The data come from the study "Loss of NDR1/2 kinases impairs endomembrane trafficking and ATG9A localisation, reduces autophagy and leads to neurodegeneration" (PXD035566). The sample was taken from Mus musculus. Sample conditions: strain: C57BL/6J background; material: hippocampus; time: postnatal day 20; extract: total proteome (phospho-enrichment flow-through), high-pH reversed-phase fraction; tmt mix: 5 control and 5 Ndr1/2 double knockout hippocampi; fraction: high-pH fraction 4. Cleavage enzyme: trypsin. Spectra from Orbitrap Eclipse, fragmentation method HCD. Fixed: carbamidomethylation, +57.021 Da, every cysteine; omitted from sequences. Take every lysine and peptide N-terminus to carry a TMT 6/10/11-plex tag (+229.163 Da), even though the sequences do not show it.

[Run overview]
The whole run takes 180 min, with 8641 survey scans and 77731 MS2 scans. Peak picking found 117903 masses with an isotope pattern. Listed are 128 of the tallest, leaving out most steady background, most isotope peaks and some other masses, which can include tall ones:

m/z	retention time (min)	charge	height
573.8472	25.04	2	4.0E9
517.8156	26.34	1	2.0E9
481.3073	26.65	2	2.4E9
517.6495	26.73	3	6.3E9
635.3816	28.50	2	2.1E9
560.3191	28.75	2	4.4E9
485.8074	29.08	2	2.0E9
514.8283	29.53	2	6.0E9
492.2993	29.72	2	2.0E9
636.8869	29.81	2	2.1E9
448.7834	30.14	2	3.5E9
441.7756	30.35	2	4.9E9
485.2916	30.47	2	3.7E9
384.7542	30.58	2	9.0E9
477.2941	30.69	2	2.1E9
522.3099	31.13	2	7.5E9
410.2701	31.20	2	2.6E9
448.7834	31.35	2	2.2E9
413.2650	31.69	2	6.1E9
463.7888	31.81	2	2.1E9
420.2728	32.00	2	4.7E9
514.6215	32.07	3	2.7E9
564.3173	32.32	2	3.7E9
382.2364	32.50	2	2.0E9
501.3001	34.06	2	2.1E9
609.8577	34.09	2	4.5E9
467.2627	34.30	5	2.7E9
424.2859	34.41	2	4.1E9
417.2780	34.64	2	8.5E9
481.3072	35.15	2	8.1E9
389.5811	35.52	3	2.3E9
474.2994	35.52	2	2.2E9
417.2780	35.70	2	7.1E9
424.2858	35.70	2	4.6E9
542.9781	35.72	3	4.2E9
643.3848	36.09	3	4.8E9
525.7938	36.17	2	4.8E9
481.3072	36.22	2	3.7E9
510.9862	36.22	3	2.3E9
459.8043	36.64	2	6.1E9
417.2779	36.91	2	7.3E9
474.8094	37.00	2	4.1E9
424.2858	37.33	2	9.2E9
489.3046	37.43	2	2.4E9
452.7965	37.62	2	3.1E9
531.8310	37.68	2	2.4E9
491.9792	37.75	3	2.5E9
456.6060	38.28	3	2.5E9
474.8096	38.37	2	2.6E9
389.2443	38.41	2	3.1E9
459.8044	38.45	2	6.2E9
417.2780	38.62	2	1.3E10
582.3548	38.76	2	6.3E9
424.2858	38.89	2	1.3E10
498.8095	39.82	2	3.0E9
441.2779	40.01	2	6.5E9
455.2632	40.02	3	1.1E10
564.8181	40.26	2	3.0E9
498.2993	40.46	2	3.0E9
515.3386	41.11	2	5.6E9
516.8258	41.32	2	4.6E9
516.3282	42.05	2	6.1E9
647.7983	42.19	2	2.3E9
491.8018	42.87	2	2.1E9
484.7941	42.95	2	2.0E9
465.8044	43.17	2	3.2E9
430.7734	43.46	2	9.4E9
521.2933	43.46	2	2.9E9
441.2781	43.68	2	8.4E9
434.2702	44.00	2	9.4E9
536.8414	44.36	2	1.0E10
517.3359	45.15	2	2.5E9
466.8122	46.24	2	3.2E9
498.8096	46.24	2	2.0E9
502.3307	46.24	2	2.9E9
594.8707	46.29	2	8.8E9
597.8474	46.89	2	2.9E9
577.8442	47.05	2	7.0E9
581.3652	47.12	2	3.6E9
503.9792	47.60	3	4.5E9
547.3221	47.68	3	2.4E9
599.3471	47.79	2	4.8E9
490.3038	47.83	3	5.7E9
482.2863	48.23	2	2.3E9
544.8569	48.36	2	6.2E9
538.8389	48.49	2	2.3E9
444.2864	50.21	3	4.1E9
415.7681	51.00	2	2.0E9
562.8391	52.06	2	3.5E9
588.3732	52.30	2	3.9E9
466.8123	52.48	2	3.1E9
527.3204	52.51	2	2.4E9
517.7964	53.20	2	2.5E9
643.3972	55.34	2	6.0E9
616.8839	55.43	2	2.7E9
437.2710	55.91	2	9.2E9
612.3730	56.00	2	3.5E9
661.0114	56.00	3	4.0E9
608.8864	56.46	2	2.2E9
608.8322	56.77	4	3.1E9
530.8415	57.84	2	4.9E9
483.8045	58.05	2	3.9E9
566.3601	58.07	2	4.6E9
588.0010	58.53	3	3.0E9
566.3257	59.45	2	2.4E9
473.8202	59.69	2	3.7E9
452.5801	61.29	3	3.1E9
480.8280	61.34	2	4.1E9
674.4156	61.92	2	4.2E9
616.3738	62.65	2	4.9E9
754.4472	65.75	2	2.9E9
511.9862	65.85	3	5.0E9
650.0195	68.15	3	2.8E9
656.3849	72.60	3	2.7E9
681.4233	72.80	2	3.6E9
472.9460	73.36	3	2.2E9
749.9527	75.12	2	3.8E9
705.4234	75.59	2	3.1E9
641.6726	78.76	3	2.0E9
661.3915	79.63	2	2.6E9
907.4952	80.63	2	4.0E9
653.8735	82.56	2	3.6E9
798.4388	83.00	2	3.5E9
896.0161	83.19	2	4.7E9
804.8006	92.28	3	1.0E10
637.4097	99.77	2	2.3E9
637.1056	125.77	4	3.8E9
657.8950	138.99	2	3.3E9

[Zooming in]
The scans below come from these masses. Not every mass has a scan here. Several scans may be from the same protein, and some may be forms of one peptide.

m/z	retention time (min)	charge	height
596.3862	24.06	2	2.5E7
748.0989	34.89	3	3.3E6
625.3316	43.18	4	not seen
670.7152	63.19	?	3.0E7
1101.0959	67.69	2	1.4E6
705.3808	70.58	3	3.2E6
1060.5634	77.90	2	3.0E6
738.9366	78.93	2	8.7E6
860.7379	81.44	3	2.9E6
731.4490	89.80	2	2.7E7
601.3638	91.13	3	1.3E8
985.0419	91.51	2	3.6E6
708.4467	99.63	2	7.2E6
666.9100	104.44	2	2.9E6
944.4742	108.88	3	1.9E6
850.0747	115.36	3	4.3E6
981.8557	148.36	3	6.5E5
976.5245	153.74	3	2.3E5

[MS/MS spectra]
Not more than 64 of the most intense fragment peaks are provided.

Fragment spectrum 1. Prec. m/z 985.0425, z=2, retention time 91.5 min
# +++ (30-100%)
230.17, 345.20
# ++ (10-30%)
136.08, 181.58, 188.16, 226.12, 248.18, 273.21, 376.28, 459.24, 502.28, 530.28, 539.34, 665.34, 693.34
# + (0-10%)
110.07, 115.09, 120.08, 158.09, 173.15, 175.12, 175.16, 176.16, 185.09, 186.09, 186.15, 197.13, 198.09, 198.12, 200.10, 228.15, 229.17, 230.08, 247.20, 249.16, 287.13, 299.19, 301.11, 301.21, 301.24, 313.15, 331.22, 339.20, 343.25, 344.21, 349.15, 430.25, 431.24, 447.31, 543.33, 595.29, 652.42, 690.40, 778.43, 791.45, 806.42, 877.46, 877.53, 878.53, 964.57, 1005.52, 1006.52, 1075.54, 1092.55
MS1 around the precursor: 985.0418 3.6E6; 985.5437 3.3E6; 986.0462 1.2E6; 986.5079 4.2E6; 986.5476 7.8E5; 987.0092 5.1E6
Identified fragments:
| m/z | ion |
|---|---|
| 136.08 | imm(Y) |
| 230.17 | tag ion |
| 287.13 | internal AQS |
| 313.15 | internal QSP |
| 339.20 | internal PQL |
| 345.20 | b1 |
| 349.15 | internal NAY |
| 376.28 | y1 |
| 431.24 | a2 |
| 459.24 | b2 |
| 502.28 | a3 |
| 530.28 | b3 |
| 539.34 | y2 |
| 652.42 | y3 |
| 665.34 | a4 |
| 693.34 | b4 |
| 778.43 | a5 |
| 806.42 | b5 |
| 877.46 | b6 |
| 877.53 | y5 |
| 964.57 | y6 |
| 1005.52 | b7 |
| 1092.55 | b8 |
Peptide candidates:
- N[Deamidated]NAYLAQSPQLYK - 80%
- NN[Deamidated]AYLAQSPQLYK - 20%
The peaks do not settle the modification site.

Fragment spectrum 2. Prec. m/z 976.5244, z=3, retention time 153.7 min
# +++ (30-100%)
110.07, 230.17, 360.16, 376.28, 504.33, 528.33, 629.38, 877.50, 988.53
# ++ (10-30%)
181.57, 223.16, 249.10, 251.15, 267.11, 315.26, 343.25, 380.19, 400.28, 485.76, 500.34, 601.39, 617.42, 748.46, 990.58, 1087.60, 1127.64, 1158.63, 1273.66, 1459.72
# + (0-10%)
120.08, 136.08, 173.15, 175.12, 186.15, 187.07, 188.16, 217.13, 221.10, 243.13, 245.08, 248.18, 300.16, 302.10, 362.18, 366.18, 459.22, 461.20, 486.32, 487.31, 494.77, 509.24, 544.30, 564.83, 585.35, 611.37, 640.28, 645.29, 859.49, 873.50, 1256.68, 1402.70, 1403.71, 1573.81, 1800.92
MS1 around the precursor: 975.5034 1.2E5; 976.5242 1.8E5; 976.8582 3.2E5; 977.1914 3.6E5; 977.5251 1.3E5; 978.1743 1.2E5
Identified fragments:
| m/z | ion |
|---|---|
| 110.07 | imm(H) |
| 120.08 | imm(F) |
| 187.07 | internal AD |
| 223.16 | internal HL-CO |
| 230.17 | tag ion |
| 243.13 | internal LE |
| 245.08 | internal DE |
| 249.10 | internal EH-H2O |
| 251.15 | internal HL |
| 267.11 | internal EH |
| 300.16 | internal EGL |
| 302.10 | internal DEG |
| 315.26 | a1 |
| 343.25 | b1 |
| 360.16 | internal PFD |
| 362.18 | internal EHL-H2O |
| 366.18 | internal VEH |
| 376.28 | y1 |
| 380.19 | internal EHL |
| 400.28 | b2 |
| 459.22 | internal PFDV |
| 461.20 | internal TPFD |
| 486.32 | y2-H2O |
| 487.31 | y2-NH3 |
| 500.34 | a3 |
| 504.33 | y2 |
| 509.24 | internal EHLE |
| 528.33 | b3 |
| 601.39 | a4 |
| 611.37 | b4-H2O |
| 617.42 | y3 |
| 629.38 | b4 |
| 645.29 | internal PFDVAD |
| 748.46 | y4 |
| 859.49 | y5-H2O |
| 873.50 | b6 |
| 877.50 | y5 |
| 988.53 | b7 |
| 990.58 | y6 |
| 1087.60 | b8 |
| 1127.64 | y7 |
| 1158.63 | b9 |
| 1256.68 | y8 |
| 1273.66 | b10 |
| 1402.70 | b11 |
| 1403.71 | b11 isotope |
| 1459.72 | b12 |
| 1800.92 | b15 |
Peptide candidates:
- LGQTPFDVADEGLVEHLEMLQK - 99%

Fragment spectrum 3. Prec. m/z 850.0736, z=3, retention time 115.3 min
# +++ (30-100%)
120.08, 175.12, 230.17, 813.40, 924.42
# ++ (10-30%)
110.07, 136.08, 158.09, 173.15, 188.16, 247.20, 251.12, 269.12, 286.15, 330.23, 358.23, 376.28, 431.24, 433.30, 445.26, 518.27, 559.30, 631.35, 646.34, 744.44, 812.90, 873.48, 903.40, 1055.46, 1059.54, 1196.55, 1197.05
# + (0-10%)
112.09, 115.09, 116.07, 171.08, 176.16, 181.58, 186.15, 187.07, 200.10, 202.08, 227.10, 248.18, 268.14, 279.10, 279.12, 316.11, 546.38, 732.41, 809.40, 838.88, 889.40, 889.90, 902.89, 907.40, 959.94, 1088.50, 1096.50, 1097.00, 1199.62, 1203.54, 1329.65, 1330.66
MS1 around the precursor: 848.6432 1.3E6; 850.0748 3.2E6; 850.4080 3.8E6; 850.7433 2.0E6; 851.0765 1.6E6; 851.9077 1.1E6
Identified fragments:
| m/z | ion |
|---|---|
| 112.09 | imm(R-NH3) |
| 120.08 | imm(F) |
| 136.08 | imm(Y) |
| 158.09 | y1-NH3 |
| 175.12 | y1 |
| 187.07 | internal GE |
| 200.10 | internal AQ |
| 202.08 | internal SN |
| 230.17 | tag ion |
| 251.12 | y5-NH3²⁺ |
| 279.10 | internal YD |
| 279.12 | internal MF |
| 286.15 | y2-NH3 |
| 316.11 | internal GEE |
| 330.23 | a1 |
| 358.23 | b1 |
| 431.24 | y4 |
| 445.26 | b2 |
| 518.27 | y5 |
| 559.30 | b3 |
| 631.35 | y6 |
| 646.34 | b4 |
| 744.44 | y7 |
| 809.40 | b5 |
| 812.90 | y14²⁺ |
| 873.48 | y8 |
| 902.89 | b13²⁺ |
| 907.40 | b6-NH3 |
| 924.42 | b6 |
| 1055.46 | b7 |
| 1059.54 | y10 |
| 1329.65 | y12-NH3 |
| 1330.66 | y12-NH3 isotope |
Peptide candidates:
- QSNSYDMFMRGEEILSGAQR - 99%

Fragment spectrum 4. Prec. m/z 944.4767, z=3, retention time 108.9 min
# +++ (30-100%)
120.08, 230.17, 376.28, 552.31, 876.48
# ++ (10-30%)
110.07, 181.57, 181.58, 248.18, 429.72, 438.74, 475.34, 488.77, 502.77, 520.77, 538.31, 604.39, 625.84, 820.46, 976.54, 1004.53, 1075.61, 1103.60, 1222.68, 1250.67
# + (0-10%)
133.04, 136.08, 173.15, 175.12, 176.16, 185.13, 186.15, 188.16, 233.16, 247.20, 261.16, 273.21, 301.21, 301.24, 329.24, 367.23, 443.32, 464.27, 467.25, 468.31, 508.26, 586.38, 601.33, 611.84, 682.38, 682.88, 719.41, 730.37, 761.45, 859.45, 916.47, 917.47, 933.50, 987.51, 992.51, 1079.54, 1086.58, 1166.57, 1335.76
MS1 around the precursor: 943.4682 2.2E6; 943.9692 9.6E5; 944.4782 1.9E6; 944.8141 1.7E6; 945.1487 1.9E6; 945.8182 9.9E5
Identified fragments:
| m/z | ion |
|---|---|
| 120.08 | imm(F) |
| 133.04 | imm(C(cam)) |
| 185.13 | internal LA |
| 230.17 | tag ion |
| 233.16 | internal FL-CO |
| 261.16 | internal FL |
| 301.24 | a1 |
| 329.24 | b1 |
| 376.28 | y1 |
| 438.74 | b5²⁺ |
| 467.25 | b6²⁺ |
| 468.31 | b2-NH3 |
| 475.34 | y2 |
| 502.77 | b7²⁺ |
| 552.31 | b8²⁺ |
| 586.38 | y3-H2O |
| 604.39 | y3 |
| 625.84 | b9²⁺ |
| 682.38 | b10²⁺ |
| 682.88 | b10²⁺ isotope |
| 719.41 | y4 |
| 761.45 | b4 |
| 820.46 | y5 |
| 859.45 | b5-NH3 |
| 876.48 | b5 |
| 916.47 | b6-NH3 |
| 917.47 | y6-H2O |
| 933.50 | b6 |
| 976.54 | a7 |
| 987.51 | b7-NH3 |
| 992.51 | y7 |
| 1004.53 | b7 |
| 1075.61 | a8 |
| 1079.54 | y8 |
| 1086.58 | b8-NH3 |
| 1103.60 | b8 |
| 1166.57 | y9 |
| 1222.68 | a9 |
| 1250.67 | b9 |
Peptide candidates:
- VRFEDGAVFLAACSSGDTDEVK - 99%

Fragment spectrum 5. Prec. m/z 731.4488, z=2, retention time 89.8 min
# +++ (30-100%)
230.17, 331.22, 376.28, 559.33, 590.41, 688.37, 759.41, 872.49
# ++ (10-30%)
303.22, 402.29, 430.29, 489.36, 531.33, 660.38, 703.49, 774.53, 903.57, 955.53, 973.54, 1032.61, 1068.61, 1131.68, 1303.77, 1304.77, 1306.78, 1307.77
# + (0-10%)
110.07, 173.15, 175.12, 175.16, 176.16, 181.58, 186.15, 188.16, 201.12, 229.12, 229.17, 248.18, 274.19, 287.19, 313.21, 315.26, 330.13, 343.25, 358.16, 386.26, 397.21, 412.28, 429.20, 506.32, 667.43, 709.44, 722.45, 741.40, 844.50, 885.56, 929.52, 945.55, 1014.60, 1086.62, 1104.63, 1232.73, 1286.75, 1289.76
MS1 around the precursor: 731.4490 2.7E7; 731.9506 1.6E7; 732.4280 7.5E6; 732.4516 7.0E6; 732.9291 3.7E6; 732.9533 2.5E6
Identified fragments:
| m/z | ion |
|---|---|
| 201.12 | internal VE-CO |
| 229.12 | internal VE |
| 230.17 | tag ion |
| 303.22 | a1 |
| 330.13 | internal EEA |
| 331.22 | b1 |
| 358.16 | internal VEE |
| 376.28 | y1 |
| 402.29 | a2 |
| 412.28 | b2-H2O |
| 429.20 | internal VEEA |
| 430.29 | b2 |
| 489.36 | y2 |
| 531.33 | a3 |
| 559.33 | b3 |
| 590.41 | y3 |
| 660.38 | a4 |
| 688.37 | b4 |
| 703.49 | y4 |
| 722.45 | precursor-H2O²⁺ |
| 741.40 | b5-H2O |
| 759.41 | b5 |
| 774.53 | y5 |
| 844.50 | a6 |
| 872.49 | b6 |
| 885.56 | y6-H2O |
| 903.57 | y6 |
| 945.55 | a7 |
| 955.53 | b7-H2O |
| 973.54 | b7 |
| 1014.60 | y7-H2O |
| 1032.61 | y7 |
| 1068.61 | b8-H2O |
| 1086.62 | b8 |
| 1131.68 | y8 |
Peptide candidates:
- TVEEALTIK - 99%

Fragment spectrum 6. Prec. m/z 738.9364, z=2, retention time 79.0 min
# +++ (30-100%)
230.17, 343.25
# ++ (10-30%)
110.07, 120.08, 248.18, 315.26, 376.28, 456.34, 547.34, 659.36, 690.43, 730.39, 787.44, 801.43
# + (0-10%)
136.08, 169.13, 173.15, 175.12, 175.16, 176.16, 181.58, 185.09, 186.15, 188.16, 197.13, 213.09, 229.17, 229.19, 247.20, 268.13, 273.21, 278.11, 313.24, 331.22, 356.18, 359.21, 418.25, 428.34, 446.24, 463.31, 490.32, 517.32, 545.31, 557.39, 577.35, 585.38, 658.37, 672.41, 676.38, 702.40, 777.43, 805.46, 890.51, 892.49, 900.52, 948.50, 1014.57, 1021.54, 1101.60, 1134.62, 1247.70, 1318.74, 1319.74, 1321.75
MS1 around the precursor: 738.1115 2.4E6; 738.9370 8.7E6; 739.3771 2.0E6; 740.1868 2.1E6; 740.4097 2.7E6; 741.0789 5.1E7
Identified fragments:
| m/z | ion |
|---|---|
| 230.17 | tag ion |
| 315.26 | a1 |
| 343.25 | b1 |
| 376.28 | y1 |
| 428.34 | a2 |
| 456.34 | b2 |
| 463.31 | y2 |
| 557.39 | a3 |
| 577.35 | y3 |
| 585.38 | b3 |
| 672.41 | b4 |
| 690.43 | y4 |
| 787.44 | b5 |
| 805.46 | y5 |
| 892.49 | y6 |
| 900.52 | b6 |
| 1014.57 | b7 |
| 1021.54 | y7 |
| 1101.60 | b8 |
| 1134.62 | y8 |
Peptide candidates:
- LIESDLNSK - 99%

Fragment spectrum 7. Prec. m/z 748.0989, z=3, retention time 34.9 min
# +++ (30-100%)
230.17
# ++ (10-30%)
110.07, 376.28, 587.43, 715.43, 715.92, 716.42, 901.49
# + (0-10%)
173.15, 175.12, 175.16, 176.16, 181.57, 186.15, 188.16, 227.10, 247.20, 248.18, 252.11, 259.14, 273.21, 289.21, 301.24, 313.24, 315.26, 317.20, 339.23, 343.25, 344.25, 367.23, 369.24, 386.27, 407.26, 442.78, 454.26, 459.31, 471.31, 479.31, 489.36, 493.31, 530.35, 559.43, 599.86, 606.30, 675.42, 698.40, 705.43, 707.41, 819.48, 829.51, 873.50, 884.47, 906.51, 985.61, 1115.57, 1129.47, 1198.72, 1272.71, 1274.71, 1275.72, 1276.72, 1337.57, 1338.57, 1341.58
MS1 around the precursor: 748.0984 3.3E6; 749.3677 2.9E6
Identified fragments:
| m/z | ion |
|---|---|
| 110.07 | imm(H) |
| 230.17 | tag ion |
| 376.28 | y1 |
| 407.26 | b3²⁺ |
| 442.78 | b4²⁺ |
| 489.36 | y2 |
| 493.31 | b5²⁺ |
| 559.43 | a1 |
| 587.43 | b1 |
| 599.86 | b7²⁺ |
| 705.43 | y4 |
| 819.48 | y5 |
| 906.51 | y6 |
| 985.61 | b5 |
| 1198.72 | b7 |
Peptide candidates:
- KPEATVNHSNSEIK as its M+1 isotope - 99%

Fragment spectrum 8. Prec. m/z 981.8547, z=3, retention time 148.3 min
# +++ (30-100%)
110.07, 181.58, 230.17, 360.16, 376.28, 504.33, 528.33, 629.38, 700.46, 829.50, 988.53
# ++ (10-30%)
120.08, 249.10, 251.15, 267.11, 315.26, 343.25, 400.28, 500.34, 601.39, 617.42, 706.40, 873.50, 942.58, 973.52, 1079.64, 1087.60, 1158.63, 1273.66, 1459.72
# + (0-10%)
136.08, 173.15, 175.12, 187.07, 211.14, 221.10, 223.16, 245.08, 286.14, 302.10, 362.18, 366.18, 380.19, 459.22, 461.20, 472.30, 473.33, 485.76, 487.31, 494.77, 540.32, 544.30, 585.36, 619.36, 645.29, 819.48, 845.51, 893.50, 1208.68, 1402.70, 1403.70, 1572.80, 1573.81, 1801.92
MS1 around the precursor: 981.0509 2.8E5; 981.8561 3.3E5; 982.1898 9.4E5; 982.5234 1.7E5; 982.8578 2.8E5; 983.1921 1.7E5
Compared with scan 2, this peptide measures about 15.99 Da heavier. Shared peaks include that scan's b8, b9, b10, b11, b12, y1, y2 and y3. Shifted by that mass: scan 2's y5 to 893.50.
Identified fragments:
| m/z | ion |
|---|---|
| 110.07 | imm(H) |
| 120.08 | imm(F) |
| 187.07 | internal AD |
| 223.16 | internal HL-CO |
| 230.17 | tag ion |
| 245.08 | internal DE |
| 249.10 | internal EH-H2O |
| 251.15 | internal HL |
| 267.11 | internal EH |
| 286.14 | internal DVA |
| 302.10 | internal DEG |
| 315.26 | a1 |
| 343.25 | b1 |
| 360.16 | internal PFD |
| 362.18 | internal EHL-H2O |
| 366.18 | internal VEH |
| 376.28 | y1 |
| 380.19 | internal EHL |
| 400.28 | b2 |
| 459.22 | internal PFDV |
| 461.20 | internal TPFD |
| 487.31 | y2-NH3 |
| 500.34 | a3 |
| 504.33 | y2 |
| 528.33 | b3 |
| 601.39 | a4 |
| 617.42 | y3 |
| 629.38 | b4 |
| 645.29 | internal PFDVAD |
| 700.46 | y4-CH4SO |
| 829.50 | y5-CH4SO |
| 845.51 | a6 |
| 873.50 | b6 |
| 893.50 | y5 |
| 942.58 | y6-CH4SO |
| 988.53 | b7 |
| 1079.64 | y7-CH4SO |
| 1087.60 | b8 |
| 1158.63 | b9 |
| 1208.68 | y8-CH4SO |
| 1273.66 | b10 |
| 1402.70 | b11 |
| 1403.70 | b11 isotope |
| 1459.72 | b12 |
| 1572.80 | b13 |
| 1573.81 | b13 isotope |
Peptide candidates:
- LGQTPFDVADEGLVEHLEM[Oxidation]LQK - 99%

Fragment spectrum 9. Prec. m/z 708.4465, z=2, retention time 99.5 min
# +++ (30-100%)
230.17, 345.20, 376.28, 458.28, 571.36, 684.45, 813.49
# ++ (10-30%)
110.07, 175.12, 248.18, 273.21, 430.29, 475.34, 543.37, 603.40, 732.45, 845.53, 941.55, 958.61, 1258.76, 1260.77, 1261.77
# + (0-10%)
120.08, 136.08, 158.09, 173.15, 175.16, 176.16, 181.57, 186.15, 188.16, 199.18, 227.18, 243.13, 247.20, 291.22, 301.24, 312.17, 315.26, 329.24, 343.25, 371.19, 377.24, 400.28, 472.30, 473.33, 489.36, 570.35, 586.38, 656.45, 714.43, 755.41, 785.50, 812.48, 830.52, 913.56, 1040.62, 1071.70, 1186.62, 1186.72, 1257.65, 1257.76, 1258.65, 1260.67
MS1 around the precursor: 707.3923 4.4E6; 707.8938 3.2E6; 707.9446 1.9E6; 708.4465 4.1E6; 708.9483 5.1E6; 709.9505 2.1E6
Identified fragments:
| m/z | ion |
|---|---|
| 199.18 | internal LL-CO |
| 227.18 | internal LL |
| 230.17 | tag ion |
| 243.13 | internal LE |
| 345.20 | b1 |
| 371.19 | internal LEQ |
| 376.28 | y1 |
| 430.29 | a2 |
| 458.28 | b2 |
| 475.34 | y2 |
| 543.37 | a3 |
| 571.36 | b3 |
| 586.38 | y3-NH3 |
| 603.40 | y3 |
| 656.45 | a4 |
| 684.45 | b4 |
| 714.43 | y4-H2O |
| 732.45 | y4 |
| 785.50 | a5 |
| 813.49 | b5 |
| 845.53 | y5 |
| 913.56 | a6 |
| 941.55 | b6 |
| 958.61 | y6 |
| 1040.62 | b7 |
| 1071.70 | y7 |
Peptide candidates:
- DLLLEQVK - 99%

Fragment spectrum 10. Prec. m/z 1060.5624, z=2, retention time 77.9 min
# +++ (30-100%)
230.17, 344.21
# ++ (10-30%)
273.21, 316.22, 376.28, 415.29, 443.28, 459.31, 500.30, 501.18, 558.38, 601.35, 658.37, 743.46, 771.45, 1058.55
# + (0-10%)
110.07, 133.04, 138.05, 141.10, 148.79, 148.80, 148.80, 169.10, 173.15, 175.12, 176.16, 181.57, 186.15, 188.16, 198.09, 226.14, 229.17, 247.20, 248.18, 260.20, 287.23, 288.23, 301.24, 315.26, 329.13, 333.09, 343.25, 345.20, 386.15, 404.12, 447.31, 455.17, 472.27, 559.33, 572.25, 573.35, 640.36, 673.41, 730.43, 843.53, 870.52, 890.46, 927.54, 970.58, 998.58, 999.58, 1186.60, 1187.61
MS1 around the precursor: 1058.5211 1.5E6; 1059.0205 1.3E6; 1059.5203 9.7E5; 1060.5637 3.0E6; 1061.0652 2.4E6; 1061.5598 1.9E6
Identified fragments:
| m/z | ion |
|---|---|
| 133.04 | imm(C(cam)) |
| 230.17 | tag ion |
| 316.22 | a1 |
| 329.13 | internal PAC |
| 333.09 | internal CGD |
| 344.21 | b1 |
| 376.28 | y1 |
| 386.15 | internal PACG |
| 404.12 | internal ACGD |
| 415.29 | a2 |
| 443.28 | b2 |
| 459.31 | y2-CH4SO |
| 500.30 | b3 |
| 501.18 | internal PACGD |
| 558.38 | y3-CH4SO |
| 573.35 | a4 |
| 601.35 | b4 |
| 640.36 | b5-H2O |
| 658.37 | b5 |
| 673.41 | y4-CH4SO |
| 730.43 | y5-CH4SO |
| 743.46 | a6 |
| 771.45 | b6 |
| 870.52 | b7 |
| 890.46 | y6-CH4SO |
| 927.54 | b8 |
| 970.58 | a9 |
| 998.58 | b9 |
| 999.58 | b9 isotope |
| 1058.55 | y8-CH4SO |
| 1186.60 | y10-CH4SO |
Peptide candidates:
- NVGTGLVGAPACGDVM[Oxidation]K - 99%

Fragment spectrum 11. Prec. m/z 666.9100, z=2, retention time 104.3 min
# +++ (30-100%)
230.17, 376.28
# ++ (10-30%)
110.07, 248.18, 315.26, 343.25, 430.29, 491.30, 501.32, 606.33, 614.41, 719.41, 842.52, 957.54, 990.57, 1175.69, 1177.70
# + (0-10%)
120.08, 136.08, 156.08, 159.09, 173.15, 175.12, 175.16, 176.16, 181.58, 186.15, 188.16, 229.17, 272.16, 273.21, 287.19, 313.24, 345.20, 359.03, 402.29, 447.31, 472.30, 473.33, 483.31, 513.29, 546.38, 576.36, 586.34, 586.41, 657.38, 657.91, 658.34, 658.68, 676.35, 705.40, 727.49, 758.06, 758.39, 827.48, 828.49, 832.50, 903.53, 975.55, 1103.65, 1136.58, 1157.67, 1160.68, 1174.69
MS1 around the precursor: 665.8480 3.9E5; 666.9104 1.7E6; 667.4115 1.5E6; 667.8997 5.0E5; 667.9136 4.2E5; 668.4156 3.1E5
Identified fragments:
| m/z | ion |
|---|---|
| 230.17 | tag ion |
| 272.16 | internal SAL |
| 315.26 | a1 |
| 343.25 | b1 |
| 376.28 | y1 |
| 402.29 | a2 |
| 430.29 | b2 |
| 473.33 | a3 |
| 483.31 | b3-H2O |
| 491.30 | y2 |
| 501.32 | b3 |
| 586.41 | a4 |
| 606.33 | y3 |
| 614.41 | b4 |
| 657.91 | precursor-H2O²⁺ |
| 719.41 | y4 |
| 727.49 | b5 |
| 832.50 | y5 |
| 842.52 | b6 |
| 903.53 | y6 |
| 957.54 | b7 |
| 990.57 | y7 |
Peptide candidates:
- ISALLDDK - 99%

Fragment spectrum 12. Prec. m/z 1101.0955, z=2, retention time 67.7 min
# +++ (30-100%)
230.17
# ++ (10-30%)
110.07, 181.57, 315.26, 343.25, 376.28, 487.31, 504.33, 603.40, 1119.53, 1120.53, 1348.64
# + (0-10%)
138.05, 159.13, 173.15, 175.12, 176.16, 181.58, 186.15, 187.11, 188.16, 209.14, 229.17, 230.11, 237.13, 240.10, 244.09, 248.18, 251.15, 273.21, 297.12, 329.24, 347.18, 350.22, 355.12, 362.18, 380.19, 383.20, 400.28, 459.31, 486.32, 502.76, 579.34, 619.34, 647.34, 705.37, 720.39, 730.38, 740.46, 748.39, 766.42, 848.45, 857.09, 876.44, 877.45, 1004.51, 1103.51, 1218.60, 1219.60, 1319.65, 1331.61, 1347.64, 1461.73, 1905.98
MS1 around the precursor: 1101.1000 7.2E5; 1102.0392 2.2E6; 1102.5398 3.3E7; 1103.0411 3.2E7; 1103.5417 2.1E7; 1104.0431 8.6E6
Identified fragments:
| m/z | ion |
|---|---|
| 110.07 | imm(H) |
| 230.17 | tag ion |
| 315.26 | a1 |
| 343.25 | b1 |
| 350.22 | internal LHV |
| 362.18 | internal ELH-H2O |
| 376.28 | y1 |
| 380.19 | internal ELH |
| 400.28 | b2 |
| 459.31 | a3 |
| 486.32 | y2-H2O |
| 487.31 | b3 |
| 504.33 | y2 |
| 603.40 | y3 |
| 619.34 | a4 |
| 647.34 | b4 |
| 720.39 | a5 |
| 730.38 | b5-H2O |
| 740.46 | y4 |
| 748.39 | b5 |
| 848.45 | a6 |
| 876.44 | b6 |
| 877.45 | b6 isotope |
| 1004.51 | b7 |
| 1119.53 | b8 |
| 1120.53 | b8 isotope |
| 1218.60 | b9 |
| 1219.60 | b9 isotope |
| 1319.65 | a10 |
| 1347.64 | b10 |
| 1348.64 | b10 isotope |
Peptide candidates:
- IGSCTQQDVELHVQK as its M+1 isotope - 99%

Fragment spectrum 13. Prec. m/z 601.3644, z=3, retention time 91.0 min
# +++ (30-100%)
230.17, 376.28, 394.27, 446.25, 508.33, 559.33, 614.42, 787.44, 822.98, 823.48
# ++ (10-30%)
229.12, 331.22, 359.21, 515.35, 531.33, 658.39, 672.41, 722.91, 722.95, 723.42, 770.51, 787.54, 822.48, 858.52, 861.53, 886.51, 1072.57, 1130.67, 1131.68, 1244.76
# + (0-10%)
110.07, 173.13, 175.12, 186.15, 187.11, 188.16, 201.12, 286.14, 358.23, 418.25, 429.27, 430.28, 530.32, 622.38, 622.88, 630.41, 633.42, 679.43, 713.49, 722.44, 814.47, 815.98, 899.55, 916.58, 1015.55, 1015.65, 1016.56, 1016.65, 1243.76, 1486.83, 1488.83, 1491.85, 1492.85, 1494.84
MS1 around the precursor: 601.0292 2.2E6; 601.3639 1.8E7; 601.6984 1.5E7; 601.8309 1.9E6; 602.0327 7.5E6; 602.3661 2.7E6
Identified fragments:
| m/z | ion |
|---|---|
| 173.13 | internal SI-CO |
| 201.12 | internal SI |
| 229.12 | internal ID |
| 230.17 | tag ion |
| 286.14 | internal VEG |
| 331.22 | a1 |
| 359.21 | b1 |
| 376.28 | y1 |
| 394.27 | y5²⁺ |
| 418.25 | a2 |
| 446.25 | b2 |
| 508.33 | y7²⁺ |
| 515.35 | y2-NH3 |
| 531.33 | a3 |
| 559.33 | b3 |
| 614.42 | y3-NH3 |
| 622.38 | y9²⁺ |
| 622.88 | y9²⁺ isotope |
| 672.41 | b4 |
| 713.49 | y4-NH3 |
| 722.44 | y11²⁺ |
| 722.95 | y11²⁺ isotope |
| 770.51 | y5-NH3 |
| 787.44 | b5 |
| 787.54 | y5 |
| 858.52 | a6 |
| 886.51 | b6 |
| 899.55 | y6-NH3 |
| 916.58 | y6 |
| 1015.55 | b7 |
| 1015.65 | y7 |
| 1016.56 | b7 isotope |
| 1016.65 | y7 isotope |
| 1072.57 | b8 |
| 1130.67 | y8 |
| 1131.68 | y8 isotope |
| 1243.76 | y9 |
Peptide candidates:
- ESIIDVEGVVRK - 99%

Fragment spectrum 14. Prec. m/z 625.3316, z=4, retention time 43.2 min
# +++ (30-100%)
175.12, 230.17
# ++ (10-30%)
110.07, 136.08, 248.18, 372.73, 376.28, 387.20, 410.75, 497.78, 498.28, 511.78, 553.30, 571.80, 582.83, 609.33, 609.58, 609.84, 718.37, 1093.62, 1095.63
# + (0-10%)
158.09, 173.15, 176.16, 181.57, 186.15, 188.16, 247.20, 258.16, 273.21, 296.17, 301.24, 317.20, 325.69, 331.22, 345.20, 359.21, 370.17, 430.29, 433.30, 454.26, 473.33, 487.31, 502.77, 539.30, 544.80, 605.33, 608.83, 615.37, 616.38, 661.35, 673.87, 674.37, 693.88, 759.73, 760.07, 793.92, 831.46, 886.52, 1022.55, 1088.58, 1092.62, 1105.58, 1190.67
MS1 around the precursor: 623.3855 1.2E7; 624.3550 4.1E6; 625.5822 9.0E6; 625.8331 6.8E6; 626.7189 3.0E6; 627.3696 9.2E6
Identified fragments:
| m/z | ion |
|---|---|
| 136.08 | imm(Y) |
| 158.09 | y1-NH3 |
| 175.12 | y1 |
| 230.17 | tag ion |
| 258.16 | b2²⁺ |
| 331.22 | a1 |
| 359.21 | b1 |
| 370.17 | y3-NH3 |
| 372.73 | y4²⁺ |
| 387.20 | y3 |
| 498.28 | b2-NH3 |
| 502.77 | b7-H2O²⁺ |
| 511.78 | b7²⁺ |
| 544.80 | y7²⁺ |
| 608.83 | y8²⁺ |
| 609.33 | precursor-CH4SO⁴⁺ |
| 609.58 | precursor-CH4SO⁴⁺ isotope |
| 609.84 | precursor-CH4SO⁴⁺ 2nd isotope |
| 615.37 | internal QEK |
| 661.35 | b3-NH3 |
| 718.37 | b4-NH3 |
| 831.46 | b5-NH3 |
| 1022.55 | b7 |
| 1088.58 | y7 |
| 1105.58 | b8-CH4SO |
Peptide candidates:
- ERYGISSM[Oxidation]IQSQEKPDR - 99%

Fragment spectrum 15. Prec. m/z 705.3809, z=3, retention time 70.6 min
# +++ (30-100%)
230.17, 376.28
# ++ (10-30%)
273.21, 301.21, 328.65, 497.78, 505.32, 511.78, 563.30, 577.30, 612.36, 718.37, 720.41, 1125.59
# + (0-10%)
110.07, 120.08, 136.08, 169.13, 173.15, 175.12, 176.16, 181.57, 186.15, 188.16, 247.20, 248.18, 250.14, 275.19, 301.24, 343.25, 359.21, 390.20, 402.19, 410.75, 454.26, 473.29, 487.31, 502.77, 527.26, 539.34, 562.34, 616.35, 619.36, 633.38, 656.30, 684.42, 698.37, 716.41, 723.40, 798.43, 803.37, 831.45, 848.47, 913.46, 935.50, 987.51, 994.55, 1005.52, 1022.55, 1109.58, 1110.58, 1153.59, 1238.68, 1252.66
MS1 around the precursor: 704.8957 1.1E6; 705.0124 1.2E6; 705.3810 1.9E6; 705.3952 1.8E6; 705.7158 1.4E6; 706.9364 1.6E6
Relative to scan 14, the neutral mass is about 384.18 Da lighter. Shared peaks include that scan's b1, b7 and b7²⁺.
Identified fragments:
| m/z | ion |
|---|---|
| 136.08 | imm(Y) |
| 230.17 | tag ion |
| 359.21 | b1 |
| 376.28 | y1 |
| 487.31 | y2-H2O |
| 502.77 | b7-H2O²⁺ |
| 505.32 | y2 |
| 511.78 | b7²⁺ |
| 577.30 | b8²⁺ |
| 616.35 | y3-NH3 |
| 633.38 | y3 |
| 718.37 | b4-NH3 |
| 720.41 | y4 |
| 994.55 | a7 |
| 1005.52 | b7-NH3 |
| 1022.55 | b7 |
| 1125.59 | a8 |
| 1153.59 | b8 |
Peptide candidates:
- ERYGISSMIQSQEK - 99%

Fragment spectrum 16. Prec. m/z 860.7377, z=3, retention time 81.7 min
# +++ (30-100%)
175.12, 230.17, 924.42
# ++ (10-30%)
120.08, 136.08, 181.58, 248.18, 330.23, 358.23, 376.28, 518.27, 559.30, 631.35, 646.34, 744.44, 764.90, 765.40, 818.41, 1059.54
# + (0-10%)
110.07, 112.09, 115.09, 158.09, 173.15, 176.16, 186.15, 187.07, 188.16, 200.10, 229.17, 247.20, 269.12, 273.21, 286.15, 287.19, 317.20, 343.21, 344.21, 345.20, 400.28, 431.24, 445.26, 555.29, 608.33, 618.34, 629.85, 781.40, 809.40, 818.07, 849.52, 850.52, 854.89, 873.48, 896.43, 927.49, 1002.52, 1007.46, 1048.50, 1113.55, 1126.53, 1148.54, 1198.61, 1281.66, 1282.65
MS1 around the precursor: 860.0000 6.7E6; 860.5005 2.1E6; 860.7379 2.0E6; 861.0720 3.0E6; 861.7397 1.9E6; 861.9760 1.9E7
Compared with scan 3, the neutral mass is about 31.99 Da heavier. Shared peaks include that scan's b6, y1, y4, y5, y6, y7, y8 and y10.
Identified fragments:
| m/z | ion |
|---|---|
| 112.09 | imm(R-NH3) |
| 120.08 | imm(F) |
| 136.08 | imm(Y) |
| 158.09 | y1-NH3 |
| 175.12 | y1 |
| 230.17 | tag ion |
| 286.15 | y2-NH3 |
| 330.23 | a1 |
| 358.23 | b1 |
| 431.24 | y4 |
| 445.26 | b2 |
| 518.27 | y5 |
| 559.30 | b3 |
| 608.33 | y11²⁺ |
| 618.34 | a4 |
| 631.35 | y6 |
| 646.34 | b4 |
| 744.44 | y7 |
| 781.40 | a5 |
| 809.40 | b5 |
| 873.48 | y8 |
| 896.43 | a6 |
| 924.42 | b6 |
| 1002.52 | y9 |
| 1007.46 | b7-CH4SO |
| 1059.54 | y10 |
| 1198.61 | y11-NH3 |
Peptide candidates:
- QSNSYDM[Oxidation]FM[Oxidation]RGEEILSGAQR - 99%

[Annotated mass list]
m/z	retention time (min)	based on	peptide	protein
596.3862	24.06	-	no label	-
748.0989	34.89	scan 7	KPEATVNHSNSEIK as its M+1 isotope	Ppp1r12b
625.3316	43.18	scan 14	ERYGISSM[Oxidation]IQSQEKPDR	Dars1
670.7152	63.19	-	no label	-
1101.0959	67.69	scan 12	IGSCTQQDVELHVQK as its M+1 isotope	Dars1
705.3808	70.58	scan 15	ERYGISSMIQSQEK	Dars1
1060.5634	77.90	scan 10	NVGTGLVGAPACGDVM[Oxidation]K	Iscu
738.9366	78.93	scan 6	LIESDLNSK	Ppp1r12b
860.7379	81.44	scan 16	QSNSYDM[Oxidation]FM[Oxidation]RGEEILSGAQR	Dars1
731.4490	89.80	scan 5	TVEEALTIK	Iscu
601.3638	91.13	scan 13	ESIIDVEGVVRK	Dars1
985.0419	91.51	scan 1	N[Deamidated]NAYLAQSPQLYK (site uncertain)	Dars1
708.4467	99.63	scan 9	DLLLEQVK	Ppp1r12b
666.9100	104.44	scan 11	ISALLDDK	Ppp1r12b
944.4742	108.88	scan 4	VRFEDGAVFLAACSSGDTDEVK	Ppp1r12b
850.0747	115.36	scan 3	QSNSYDMFMRGEEILSGAQR	Dars1
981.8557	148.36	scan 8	LGQTPFDVADEGLVEHLEM[Oxidation]LQK	Ppp1r12b
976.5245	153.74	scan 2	LGQTPFDVADEGLVEHLEMLQK	Ppp1r12b

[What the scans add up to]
- Scans 1, 3, 12, 13, 14, 15 and 16: 6 peptides of Aspartate--tRNA ligase, cytoplasmic (Dars1, Q922B2). These scans cover residues 27-43, 111-122, 127-141, 242-254 and 412-431 of its 501 residues.
- Scans 2, 4, 6, 7, 8, 9 and 11: 6 peptides of Protein phosphatase 1 regulatory subunit 12B (Ppp1r12b, Q8BG95). These scans cover residues 54-75, 171-178, 282-303, 318-326, 383-396 and 476-483 of its 976 residues.
- Scans 5 and 10: 2 peptides of Iron-sulfur cluster assembly enzyme ISCU (Iscu, Q9D7P6). These scans cover residues 59-75 and 114-122 of its 168 residues.